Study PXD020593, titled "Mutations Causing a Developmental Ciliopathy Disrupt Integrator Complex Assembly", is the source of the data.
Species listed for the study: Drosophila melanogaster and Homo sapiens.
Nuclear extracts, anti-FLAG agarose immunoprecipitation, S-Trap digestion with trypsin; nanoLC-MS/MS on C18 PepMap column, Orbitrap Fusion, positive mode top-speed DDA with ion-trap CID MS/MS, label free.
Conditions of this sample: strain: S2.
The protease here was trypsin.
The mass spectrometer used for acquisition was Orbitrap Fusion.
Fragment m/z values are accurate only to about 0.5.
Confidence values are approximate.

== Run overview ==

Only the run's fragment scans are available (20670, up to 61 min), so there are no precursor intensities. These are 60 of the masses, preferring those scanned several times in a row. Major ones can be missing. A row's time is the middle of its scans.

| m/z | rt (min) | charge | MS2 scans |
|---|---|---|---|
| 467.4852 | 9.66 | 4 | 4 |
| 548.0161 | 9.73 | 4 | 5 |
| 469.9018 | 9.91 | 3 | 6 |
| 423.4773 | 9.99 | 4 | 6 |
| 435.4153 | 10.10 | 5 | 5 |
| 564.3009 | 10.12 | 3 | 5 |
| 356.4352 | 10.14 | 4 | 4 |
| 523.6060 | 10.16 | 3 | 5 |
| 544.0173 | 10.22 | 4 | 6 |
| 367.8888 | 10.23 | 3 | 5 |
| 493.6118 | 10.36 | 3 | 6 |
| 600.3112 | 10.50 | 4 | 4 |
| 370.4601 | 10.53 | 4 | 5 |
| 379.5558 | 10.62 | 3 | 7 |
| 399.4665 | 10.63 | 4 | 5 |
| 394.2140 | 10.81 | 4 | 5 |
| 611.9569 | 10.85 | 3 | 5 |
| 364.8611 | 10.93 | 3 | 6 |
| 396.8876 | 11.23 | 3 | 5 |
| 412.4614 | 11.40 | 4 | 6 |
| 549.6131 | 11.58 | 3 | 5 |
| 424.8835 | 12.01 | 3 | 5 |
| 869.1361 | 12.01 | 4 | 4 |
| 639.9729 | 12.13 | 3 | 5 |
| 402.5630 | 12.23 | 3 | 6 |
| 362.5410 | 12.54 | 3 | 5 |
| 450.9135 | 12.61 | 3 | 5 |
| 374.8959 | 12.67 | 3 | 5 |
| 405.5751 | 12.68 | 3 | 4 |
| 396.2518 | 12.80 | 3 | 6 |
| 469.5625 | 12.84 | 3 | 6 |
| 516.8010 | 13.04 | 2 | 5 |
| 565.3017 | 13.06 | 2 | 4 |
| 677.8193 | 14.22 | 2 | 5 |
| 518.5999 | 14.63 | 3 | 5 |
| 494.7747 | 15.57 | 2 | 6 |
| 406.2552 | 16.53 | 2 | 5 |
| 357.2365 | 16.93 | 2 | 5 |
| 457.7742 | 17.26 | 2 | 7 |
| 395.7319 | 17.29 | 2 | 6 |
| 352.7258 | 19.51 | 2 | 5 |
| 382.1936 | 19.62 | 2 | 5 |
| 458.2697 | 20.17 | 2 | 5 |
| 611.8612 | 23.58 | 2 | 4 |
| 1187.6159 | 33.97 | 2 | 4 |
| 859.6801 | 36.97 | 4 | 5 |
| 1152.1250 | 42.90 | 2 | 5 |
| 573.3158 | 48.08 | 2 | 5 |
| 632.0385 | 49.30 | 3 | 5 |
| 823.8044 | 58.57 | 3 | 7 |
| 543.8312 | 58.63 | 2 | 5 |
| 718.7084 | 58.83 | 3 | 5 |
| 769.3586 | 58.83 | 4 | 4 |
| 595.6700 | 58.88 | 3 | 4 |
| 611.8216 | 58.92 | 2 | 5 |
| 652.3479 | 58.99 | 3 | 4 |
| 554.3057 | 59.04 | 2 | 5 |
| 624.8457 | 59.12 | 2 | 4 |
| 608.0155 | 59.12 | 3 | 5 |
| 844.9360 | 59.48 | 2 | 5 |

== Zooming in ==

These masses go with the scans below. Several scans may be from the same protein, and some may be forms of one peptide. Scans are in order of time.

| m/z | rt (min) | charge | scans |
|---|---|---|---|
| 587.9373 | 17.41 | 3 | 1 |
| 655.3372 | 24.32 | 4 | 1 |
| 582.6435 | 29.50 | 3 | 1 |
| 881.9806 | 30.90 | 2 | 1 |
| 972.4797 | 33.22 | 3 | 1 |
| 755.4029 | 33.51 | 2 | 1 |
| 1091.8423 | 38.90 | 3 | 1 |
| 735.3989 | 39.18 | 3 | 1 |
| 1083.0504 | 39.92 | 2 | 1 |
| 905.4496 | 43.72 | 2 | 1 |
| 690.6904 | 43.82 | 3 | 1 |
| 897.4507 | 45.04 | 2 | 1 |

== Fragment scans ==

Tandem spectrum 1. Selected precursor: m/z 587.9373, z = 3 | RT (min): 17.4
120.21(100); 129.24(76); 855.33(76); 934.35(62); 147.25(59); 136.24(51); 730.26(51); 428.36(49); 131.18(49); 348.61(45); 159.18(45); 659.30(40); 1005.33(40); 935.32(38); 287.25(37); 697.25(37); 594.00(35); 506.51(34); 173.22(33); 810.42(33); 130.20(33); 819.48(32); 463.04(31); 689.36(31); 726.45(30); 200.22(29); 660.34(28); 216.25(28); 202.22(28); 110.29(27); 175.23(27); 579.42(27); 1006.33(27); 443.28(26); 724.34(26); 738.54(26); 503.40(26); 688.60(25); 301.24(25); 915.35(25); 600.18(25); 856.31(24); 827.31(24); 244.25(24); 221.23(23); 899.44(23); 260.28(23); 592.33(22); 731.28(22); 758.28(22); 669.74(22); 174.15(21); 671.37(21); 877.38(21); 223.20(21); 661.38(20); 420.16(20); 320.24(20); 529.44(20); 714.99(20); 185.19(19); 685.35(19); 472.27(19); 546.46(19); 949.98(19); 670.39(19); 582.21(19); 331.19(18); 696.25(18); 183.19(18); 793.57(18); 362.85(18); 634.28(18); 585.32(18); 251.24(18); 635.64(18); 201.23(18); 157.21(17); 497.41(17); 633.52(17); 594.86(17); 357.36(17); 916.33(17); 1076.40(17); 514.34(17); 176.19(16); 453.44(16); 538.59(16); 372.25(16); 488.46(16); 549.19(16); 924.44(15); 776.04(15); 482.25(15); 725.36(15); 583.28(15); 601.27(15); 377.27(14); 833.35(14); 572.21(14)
Match: SAQVGDQAAGFASEMHR [0.99]
Fragment assignments:
120.21	immonium F
131.18	a2
159.18	b2
175.23	y1
287.25	b3
503.40	y9(2+)
572.21	y4
582.21	precursor-H2O(3+)
659.30	y5
730.26	y6
731.28	y6+i
738.54	y14(2+)
877.38	y7
934.35	y8
935.32	y8+i
1005.33	y9
1006.33	y9+i
1076.40	y10

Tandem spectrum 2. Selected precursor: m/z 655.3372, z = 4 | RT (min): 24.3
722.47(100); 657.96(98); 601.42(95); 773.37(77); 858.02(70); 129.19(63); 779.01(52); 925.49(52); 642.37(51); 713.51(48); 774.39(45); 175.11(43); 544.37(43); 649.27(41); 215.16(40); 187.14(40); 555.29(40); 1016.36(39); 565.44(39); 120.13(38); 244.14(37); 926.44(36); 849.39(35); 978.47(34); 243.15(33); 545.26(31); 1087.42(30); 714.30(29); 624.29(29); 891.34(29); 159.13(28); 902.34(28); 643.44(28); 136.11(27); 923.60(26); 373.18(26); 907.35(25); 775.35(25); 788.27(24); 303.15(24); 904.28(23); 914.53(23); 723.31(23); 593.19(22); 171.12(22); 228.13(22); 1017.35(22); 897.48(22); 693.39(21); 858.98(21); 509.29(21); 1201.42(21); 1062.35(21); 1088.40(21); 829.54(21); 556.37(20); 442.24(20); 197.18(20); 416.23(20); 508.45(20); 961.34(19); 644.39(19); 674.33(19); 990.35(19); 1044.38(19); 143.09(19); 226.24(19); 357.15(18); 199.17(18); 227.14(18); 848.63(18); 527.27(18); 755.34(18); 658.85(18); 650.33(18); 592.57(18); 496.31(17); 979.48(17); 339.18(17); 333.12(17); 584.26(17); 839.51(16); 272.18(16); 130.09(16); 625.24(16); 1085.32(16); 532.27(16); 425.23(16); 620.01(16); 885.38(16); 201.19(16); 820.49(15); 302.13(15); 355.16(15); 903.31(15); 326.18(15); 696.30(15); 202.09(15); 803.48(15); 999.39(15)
Match: KLEAISMMGTLELNANNNEEIKR [0.99]
Fragment assignments:
175.11	y1
303.15	y2
416.23	y3
425.23	b4-NH3
442.24	b4
527.27	y4-H2O or a5
544.37	y9(2+)
545.26	y4
555.29	b5
601.42	y10(2+)
624.29	b6-H2O
642.37	b6
643.44	b6+i
657.96	y11(2+)
674.33	y5
722.47	y12(2+)
755.34	b7-H2O
773.37	b7
774.39	b7+i
779.01	y13(2+)
788.27	y6
829.54	y14(2+)
858.02	y15(2+)
885.38	y7-NH3
902.34	y7
903.31	y7+i
923.60	y16(2+)
1016.36	y8
1017.35	y8+i
1087.42	y9
1088.40	y9+i
1201.42	y10

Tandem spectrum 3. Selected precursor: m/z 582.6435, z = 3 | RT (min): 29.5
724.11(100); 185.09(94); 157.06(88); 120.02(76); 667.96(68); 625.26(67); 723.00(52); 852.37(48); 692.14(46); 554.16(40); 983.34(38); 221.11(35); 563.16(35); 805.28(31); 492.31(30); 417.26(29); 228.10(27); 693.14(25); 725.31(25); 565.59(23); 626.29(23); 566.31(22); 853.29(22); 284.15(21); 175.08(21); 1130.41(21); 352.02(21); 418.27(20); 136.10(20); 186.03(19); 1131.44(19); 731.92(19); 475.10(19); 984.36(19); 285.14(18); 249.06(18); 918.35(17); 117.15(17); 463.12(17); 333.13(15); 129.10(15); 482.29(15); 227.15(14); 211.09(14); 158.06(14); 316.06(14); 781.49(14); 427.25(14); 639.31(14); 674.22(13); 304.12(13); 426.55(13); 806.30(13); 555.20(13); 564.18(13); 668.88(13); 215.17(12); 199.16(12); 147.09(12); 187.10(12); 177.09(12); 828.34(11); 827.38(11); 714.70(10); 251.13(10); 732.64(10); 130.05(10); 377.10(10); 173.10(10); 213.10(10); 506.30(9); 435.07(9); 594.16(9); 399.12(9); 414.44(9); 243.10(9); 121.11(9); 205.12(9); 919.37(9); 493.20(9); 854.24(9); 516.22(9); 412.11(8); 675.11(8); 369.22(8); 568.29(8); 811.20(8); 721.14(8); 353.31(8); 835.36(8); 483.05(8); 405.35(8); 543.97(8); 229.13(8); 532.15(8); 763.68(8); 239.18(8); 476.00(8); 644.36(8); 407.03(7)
Match: ALVQGFFMQVAHLER [0.99]
Fragment assignments:
120.02	immonium F
157.06	a2 or y1-H2O
175.08	y1
185.09	b2
284.15	b3
304.12	y2
399.12	y3-H2O
412.11	b4
417.26	y3
492.31	y8(2+)
554.16	y4
555.20	y4+i
625.26	y5
626.29	y5+i
639.31	y10(2+)
667.96	y11(2+)
731.92	y12(2+)
781.49	y13(2+)
852.37	y7
853.29	y7+i
983.34	y8
984.36	y8+i
1130.41	y9

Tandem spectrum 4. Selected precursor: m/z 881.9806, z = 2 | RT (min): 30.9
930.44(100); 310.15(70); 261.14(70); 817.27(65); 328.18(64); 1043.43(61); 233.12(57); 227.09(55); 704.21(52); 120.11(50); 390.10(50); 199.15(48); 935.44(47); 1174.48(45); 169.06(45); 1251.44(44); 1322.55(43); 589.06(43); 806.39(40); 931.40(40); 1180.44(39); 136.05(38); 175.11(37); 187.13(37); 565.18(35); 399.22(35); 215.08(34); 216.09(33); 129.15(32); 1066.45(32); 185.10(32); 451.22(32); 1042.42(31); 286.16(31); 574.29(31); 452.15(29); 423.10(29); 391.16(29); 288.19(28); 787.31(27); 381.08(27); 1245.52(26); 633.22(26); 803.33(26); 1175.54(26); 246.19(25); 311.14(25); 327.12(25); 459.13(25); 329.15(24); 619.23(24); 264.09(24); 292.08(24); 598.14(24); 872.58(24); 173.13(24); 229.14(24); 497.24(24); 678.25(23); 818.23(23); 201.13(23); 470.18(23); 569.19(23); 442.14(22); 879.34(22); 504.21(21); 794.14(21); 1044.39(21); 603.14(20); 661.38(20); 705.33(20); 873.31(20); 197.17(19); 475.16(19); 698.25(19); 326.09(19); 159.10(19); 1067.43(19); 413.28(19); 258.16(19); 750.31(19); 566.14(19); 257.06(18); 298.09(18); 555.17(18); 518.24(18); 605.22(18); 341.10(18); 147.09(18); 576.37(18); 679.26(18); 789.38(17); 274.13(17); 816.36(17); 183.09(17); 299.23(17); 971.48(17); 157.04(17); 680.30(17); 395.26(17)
Match: LLTIAANMEQLNYLR [0.99]
Fragment assignments:
136.05	immonium Y
157.04	y1-H2O
175.11	y1
199.15	a2
227.09	b2
288.19	y2
310.15	b3-H2O
328.18	b3
413.28	a4
451.22	y3
565.18	y4
678.25	y5
789.38	y6-NH3
806.39	y6
935.44	y7
1066.45	y8
1067.43	y8+i
1180.44	y9
1251.44	y10
1322.55	y11

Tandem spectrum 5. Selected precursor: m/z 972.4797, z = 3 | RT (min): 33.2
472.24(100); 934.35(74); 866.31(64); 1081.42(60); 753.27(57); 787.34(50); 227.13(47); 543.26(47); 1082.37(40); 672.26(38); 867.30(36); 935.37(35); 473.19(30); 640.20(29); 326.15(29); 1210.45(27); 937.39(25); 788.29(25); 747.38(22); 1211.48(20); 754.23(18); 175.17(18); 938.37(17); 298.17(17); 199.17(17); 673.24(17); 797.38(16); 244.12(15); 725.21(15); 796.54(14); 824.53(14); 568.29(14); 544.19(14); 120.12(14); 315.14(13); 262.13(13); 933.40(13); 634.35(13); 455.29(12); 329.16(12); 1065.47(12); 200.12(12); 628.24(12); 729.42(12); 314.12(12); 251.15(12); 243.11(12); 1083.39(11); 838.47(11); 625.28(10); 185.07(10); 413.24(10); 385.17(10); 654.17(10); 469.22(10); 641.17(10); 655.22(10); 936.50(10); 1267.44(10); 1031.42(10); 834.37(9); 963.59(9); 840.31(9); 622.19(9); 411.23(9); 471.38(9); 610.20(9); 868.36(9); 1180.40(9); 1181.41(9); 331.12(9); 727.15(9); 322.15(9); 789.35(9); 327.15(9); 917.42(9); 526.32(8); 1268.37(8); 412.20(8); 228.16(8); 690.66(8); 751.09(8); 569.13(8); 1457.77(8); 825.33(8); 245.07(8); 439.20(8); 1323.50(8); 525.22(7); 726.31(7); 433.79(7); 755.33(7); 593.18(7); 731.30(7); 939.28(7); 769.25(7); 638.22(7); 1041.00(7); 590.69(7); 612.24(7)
Match: LHAC[Carbamidomethyl]SALIAQDSPEVLEFFDEAPISR [0.99]
Fragment assignments:
120.12	immonium F
175.17	y1
251.15	b2
262.13	y2
322.15	b3
433.79	b8(2+)
469.22	b9(2+)
472.24	y4
473.19	y4+i
525.22	y5-H2O
543.26	y5
544.19	y5+i
590.69	b11(2+)
612.24	a6
622.19	b6-H2O
634.35	b12(2+)
640.20	b6
641.17	b6+i
672.26	y6
673.24	y6+i
747.38	b14(2+)
753.27	b7
754.23	b7+i
769.25	y7-H2O
787.34	y7
788.29	y7+i
866.31	b8
867.30	b8+i
934.35	y8
935.37	y8+i
937.39	b9
938.37	b9+i
1065.47	b10
1081.42	y9
1082.37	y9+i
1180.40	b11
1210.45	y10
1211.48	y10+i
1267.44	b12
1268.37	b12+i
1323.50	y11

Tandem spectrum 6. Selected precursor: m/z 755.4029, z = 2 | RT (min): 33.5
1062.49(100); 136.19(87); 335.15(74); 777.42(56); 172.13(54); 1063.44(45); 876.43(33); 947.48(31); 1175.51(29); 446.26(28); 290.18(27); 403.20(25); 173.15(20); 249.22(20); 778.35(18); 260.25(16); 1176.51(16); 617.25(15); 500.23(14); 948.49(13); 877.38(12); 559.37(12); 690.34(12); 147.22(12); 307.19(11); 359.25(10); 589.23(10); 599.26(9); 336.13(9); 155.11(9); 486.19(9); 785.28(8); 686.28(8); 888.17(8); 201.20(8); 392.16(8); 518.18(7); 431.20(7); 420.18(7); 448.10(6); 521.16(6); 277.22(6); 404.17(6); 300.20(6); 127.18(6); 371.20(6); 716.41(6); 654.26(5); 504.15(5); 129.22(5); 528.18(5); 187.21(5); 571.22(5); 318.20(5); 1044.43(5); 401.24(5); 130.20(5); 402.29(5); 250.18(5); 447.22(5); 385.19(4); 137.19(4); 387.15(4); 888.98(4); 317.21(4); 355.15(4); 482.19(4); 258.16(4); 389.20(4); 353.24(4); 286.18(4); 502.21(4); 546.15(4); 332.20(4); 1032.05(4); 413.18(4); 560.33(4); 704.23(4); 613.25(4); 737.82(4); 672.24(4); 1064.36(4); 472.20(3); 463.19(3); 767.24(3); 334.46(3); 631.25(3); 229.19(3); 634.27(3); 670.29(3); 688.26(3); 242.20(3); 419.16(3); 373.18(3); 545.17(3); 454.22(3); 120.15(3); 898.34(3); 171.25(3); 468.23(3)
Match: GNYIDAVSMLSVLK [0.99]
Fragment assignments:
136.19	immonium Y
147.22	y1
155.11	b2-NH3
172.13	b2
242.20	y2-H2O
260.25	y2
307.19	a3
317.21	b3-H2O
318.20	b3-NH3
335.15	b3
359.25	y3
420.18	a4
431.20	b4-NH3
446.26	y4
447.22	y4+i
448.10	b4
545.17	b5-H2O
546.15	b5-NH3
559.37	y5
560.33	y5+i
617.25	b6-NH3
634.27	b6
690.34	y6
777.42	y7
778.35	y7+i
876.43	y8
877.38	y8+i
947.48	y9
948.49	y9+i
1062.49	y10
1063.44	y10+i
1175.51	y11
1176.51	y11+i

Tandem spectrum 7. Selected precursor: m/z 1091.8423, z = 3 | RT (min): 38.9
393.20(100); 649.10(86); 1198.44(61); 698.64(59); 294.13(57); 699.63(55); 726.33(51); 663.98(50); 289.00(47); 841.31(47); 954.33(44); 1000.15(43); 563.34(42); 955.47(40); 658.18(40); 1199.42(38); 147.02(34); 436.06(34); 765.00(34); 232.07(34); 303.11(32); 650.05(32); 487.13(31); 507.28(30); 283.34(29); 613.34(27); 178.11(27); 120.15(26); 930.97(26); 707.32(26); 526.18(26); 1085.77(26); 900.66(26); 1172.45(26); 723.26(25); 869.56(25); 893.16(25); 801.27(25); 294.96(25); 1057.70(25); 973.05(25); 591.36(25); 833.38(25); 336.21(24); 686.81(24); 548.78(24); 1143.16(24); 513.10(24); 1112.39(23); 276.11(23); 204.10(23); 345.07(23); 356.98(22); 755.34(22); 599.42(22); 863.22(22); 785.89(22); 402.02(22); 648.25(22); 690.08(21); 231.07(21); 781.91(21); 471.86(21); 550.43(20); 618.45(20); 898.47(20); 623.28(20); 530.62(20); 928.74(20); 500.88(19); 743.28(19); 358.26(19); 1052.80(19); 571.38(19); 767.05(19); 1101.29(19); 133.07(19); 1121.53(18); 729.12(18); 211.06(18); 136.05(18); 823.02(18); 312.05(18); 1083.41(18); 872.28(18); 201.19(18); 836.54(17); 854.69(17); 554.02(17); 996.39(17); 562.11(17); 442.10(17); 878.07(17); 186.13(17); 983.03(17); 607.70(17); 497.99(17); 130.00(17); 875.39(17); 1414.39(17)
Match: C[Carbamidomethyl]AANLGC[Carbamidomethyl]HMQATVLC[Carbamidomethyl]QFLDEIDYGIVFK [0.99]
Fragment assignments:
120.15	immonium F
130.00	y1-NH3
133.07	a1
136.05	immonium Y
147.02	y1
204.10	a2
232.07	b2
276.11	y2-H2O
294.13	y2
303.11	b3
393.20	y3
513.10	b5-NH3
563.34	y5
607.70	b11(2+)
658.18	b12(2+)
726.33	y6
729.12	b7-H2O
841.31	y7
954.33	y8
973.05	b17-H2O(2+)
1083.41	y9
1198.44	y10
1199.42	y10+i
1414.39	b13

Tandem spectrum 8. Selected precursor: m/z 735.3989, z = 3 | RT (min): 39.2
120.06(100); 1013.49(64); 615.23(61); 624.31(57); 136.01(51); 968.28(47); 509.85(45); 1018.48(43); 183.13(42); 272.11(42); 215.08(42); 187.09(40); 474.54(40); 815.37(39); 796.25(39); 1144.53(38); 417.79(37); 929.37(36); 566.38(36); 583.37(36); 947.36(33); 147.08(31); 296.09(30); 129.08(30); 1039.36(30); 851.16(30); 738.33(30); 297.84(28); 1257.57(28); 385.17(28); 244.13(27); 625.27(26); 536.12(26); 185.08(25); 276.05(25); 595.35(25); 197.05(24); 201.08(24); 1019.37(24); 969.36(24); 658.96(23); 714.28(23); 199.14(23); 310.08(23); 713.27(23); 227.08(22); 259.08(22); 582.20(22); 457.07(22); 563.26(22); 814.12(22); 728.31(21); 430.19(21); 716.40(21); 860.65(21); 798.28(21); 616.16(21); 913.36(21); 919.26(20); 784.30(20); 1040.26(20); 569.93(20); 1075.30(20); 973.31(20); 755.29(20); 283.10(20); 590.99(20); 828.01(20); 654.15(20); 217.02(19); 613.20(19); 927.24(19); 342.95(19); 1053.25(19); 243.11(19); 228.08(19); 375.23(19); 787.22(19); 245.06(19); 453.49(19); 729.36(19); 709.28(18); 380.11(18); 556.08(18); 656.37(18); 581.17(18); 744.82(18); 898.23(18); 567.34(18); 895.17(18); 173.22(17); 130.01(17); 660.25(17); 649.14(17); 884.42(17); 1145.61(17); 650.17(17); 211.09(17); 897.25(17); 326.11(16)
Match: RAGPLELPLAFAATFIEMEK [0.99]
Fragment assignments:
120.06	immonium F
129.08	a1 or y1-H2O
147.08	y1
276.05	y2
417.79	b8(2+)
474.54	b9(2+)
509.85	b10(2+)
536.12	y4
583.37	b11(2+)
624.31	b6
625.27	b6+i
649.14	y5
796.25	y6
897.25	y7
929.37	b9-H2O
947.36	b9
968.28	y8
969.36	y8+i
1018.48	b10
1019.37	b10+i
1039.36	y9
1040.26	y9+i
1257.57	y11

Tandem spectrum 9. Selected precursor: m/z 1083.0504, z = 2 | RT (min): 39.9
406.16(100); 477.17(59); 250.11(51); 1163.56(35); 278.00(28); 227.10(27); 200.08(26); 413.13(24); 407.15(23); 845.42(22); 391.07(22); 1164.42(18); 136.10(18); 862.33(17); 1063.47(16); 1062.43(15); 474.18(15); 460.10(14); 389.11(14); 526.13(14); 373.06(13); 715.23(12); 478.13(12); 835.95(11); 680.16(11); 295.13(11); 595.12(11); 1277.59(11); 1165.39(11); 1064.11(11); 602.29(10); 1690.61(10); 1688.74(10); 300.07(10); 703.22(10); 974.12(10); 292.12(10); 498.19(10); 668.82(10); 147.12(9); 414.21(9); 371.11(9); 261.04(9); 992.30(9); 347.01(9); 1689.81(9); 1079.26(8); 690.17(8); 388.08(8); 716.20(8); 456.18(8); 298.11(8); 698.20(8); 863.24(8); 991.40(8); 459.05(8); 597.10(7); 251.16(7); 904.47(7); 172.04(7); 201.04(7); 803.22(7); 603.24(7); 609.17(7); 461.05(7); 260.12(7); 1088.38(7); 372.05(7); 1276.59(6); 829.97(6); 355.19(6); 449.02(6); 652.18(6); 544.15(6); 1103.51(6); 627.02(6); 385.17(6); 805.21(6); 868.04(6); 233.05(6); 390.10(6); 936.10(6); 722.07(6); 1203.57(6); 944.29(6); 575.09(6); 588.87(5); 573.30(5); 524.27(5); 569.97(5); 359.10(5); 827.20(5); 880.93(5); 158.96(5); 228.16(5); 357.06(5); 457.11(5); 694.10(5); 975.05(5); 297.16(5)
Match: NYQAPEWLTAEFLQDVLK [0.99]
Fragment assignments:
136.10	immonium Y
147.12	y1
158.96	immonium W
250.11	a2
261.04	b2-NH3
278.00	b2
359.10	y3
388.08	b3-H2O
389.11	b3-NH3
406.16	b3
407.15	b3+i
449.02	a4
456.18	y4-H2O
459.05	b4-H2O
460.10	b4-NH3
474.18	y4
477.17	b4
478.13	b4+i
602.29	y5
698.20	y6-NH3
703.22	b6
715.23	y6
835.95	y14-H2O(2+)
845.42	y7-NH3 or y14(2+)
862.33	y7
863.24	y7+i
991.40	y8
1062.43	y9
1103.51	b9
1163.56	y10
1164.42	y10+i
1276.59	y11
1688.74	y14
1689.81	y14+i

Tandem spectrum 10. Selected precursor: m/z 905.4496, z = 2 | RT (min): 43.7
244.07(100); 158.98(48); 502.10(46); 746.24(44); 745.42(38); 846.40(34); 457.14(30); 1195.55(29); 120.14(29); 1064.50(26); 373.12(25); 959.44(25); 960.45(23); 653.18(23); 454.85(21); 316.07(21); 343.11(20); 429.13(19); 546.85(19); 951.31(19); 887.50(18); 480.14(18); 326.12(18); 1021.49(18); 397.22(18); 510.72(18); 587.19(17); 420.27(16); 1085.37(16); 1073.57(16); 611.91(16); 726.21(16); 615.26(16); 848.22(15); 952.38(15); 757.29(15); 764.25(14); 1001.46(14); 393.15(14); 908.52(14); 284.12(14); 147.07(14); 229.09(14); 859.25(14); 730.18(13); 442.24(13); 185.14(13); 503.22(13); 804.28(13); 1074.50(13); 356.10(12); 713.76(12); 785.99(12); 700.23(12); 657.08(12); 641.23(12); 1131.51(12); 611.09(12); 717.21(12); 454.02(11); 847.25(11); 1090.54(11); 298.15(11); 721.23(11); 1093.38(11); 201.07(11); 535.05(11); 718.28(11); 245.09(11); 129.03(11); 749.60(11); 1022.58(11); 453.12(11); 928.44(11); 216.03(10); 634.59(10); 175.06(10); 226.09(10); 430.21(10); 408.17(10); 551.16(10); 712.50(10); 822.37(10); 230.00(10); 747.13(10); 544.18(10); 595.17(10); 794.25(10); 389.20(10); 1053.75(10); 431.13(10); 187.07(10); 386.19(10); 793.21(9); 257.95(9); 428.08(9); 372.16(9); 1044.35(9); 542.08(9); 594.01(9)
Match: DAWELMLSM[Oxidation]FLNVPK [0.99]
Fragment assignments:
120.14	immonium F
129.03	y1-H2O
147.07	y1
187.07	b2
226.09	y2-H2O
244.07	y2
326.12	y3-NH3
343.11	y3
373.12	b3
457.14	y4
502.10	b4
503.22	b4+i
587.19	a5
615.26	b5
717.21	y6
746.24	b6
747.13	b6+i
859.25	b7
1064.50	y9
1093.38	b9
1195.55	y10

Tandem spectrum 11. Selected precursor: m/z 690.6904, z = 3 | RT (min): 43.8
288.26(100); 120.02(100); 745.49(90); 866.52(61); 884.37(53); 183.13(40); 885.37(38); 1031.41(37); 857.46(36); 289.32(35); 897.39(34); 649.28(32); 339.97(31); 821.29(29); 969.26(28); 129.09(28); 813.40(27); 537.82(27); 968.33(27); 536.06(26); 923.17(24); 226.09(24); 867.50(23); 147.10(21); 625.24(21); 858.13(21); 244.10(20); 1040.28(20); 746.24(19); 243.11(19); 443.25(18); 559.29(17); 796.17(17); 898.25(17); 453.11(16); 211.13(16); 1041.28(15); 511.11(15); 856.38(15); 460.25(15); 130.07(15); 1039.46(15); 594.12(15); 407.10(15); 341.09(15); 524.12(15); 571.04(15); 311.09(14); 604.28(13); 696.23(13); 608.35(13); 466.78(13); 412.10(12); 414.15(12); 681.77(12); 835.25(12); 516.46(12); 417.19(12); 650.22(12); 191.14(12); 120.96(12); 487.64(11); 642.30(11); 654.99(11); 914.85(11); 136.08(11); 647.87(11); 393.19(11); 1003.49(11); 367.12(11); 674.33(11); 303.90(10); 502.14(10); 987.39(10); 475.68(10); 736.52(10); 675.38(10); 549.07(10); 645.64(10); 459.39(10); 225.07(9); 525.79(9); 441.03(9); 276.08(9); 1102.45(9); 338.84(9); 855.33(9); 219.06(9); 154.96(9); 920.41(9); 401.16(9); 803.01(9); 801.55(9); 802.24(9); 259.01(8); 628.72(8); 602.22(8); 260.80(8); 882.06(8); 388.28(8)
Match: no peptide assigned

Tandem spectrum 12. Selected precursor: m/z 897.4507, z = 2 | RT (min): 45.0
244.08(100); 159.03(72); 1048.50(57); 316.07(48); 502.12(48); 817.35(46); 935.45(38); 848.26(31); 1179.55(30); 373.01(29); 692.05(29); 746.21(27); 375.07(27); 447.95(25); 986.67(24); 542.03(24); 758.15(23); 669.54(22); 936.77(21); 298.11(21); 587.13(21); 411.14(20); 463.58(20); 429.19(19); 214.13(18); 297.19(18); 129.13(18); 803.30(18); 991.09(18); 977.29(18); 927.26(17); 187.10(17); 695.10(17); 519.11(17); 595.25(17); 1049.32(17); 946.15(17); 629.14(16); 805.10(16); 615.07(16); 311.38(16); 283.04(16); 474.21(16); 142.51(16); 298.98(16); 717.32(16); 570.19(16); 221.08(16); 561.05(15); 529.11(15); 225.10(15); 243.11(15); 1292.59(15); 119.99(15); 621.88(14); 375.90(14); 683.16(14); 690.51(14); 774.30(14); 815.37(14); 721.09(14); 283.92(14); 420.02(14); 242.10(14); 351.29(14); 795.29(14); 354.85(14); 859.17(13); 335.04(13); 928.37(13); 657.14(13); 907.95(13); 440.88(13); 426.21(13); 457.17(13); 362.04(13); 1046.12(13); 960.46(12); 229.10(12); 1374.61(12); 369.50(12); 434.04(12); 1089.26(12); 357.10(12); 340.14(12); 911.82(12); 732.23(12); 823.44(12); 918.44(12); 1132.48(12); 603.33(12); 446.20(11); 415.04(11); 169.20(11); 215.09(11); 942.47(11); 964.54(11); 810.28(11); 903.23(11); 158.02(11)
Relative to scan 10, the neutral mass is about 16.00 Da lighter. Shared peaks include that scan's b2, b3, b4, b5, b6, y2, y4 and y6. Moved by the same mass: scan 10's y9 to 1048.50, y10 to 1179.55.
Match: DAWELMLSMFLNVPK [0.99]
Fragment assignments:
119.99	immonium F
187.10	b2
244.08	y2
373.01	b3
457.17	y4
474.21	a4
502.12	b4
570.19	y5
587.13	a5
615.07	b5
717.32	y6
746.21	b6
848.26	y7
935.45	y8
1048.50	y9
1049.32	y9+i
1179.55	y10
1292.59	y11

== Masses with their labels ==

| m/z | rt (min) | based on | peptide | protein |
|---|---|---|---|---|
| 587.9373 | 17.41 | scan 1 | SAQVGDQAAGFASEMHR | RE13429p (Q8IGW2) |
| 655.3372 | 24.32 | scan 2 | KLEAISMMGTLELNANNNEEIKR | IntS8 |
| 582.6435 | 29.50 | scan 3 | ALVQGFFMQVAHLER | Dhx15 |
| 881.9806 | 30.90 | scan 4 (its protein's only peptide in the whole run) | LLTIAANMEQLNYLR | msd5 (rests on one peptide) |
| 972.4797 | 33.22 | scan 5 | LHAC[Carbamidomethyl]SALIAQDSPEVLEFFDEAPISR | RE13429p (Q8IGW2) |
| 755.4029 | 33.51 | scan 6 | GNYIDAVSMLSVLK | IntS8 |
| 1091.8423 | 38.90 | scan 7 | C[Carbamidomethyl]AANLGC[Carbamidomethyl]HMQATVLC[Carbamidomethyl]QFLDEIDYGIVFK | IntS8 |
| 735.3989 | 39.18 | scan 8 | RAGPLELPLAFAATFIEMEK | IntS8 |
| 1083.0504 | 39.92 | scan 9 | NYQAPEWLTAEFLQDVLK | RE13429p (Q8IGW2) |
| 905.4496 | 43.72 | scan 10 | DAWELMLSM[Oxidation]FLNVPK | IntS8 |
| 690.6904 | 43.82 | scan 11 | no label | - |
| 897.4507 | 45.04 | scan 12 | DAWELMLSMFLNVPK | IntS8 |

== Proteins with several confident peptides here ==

- Scans 1, 5 and 9: 3 peptides of RE13429p (CG10634, Q8IGW2). These scans cover residues 40-57, 74-90 and 203-228 of its 450 residues.
- Scans 2, 6, 7, 8, 10 and 12: 5 peptides of Integrator complex subunit 8 (IntS8, A1ZAK1). These scans cover residues 606-619, 710-729, 739-753, 896-923 and 965-987 of its 1007 residues.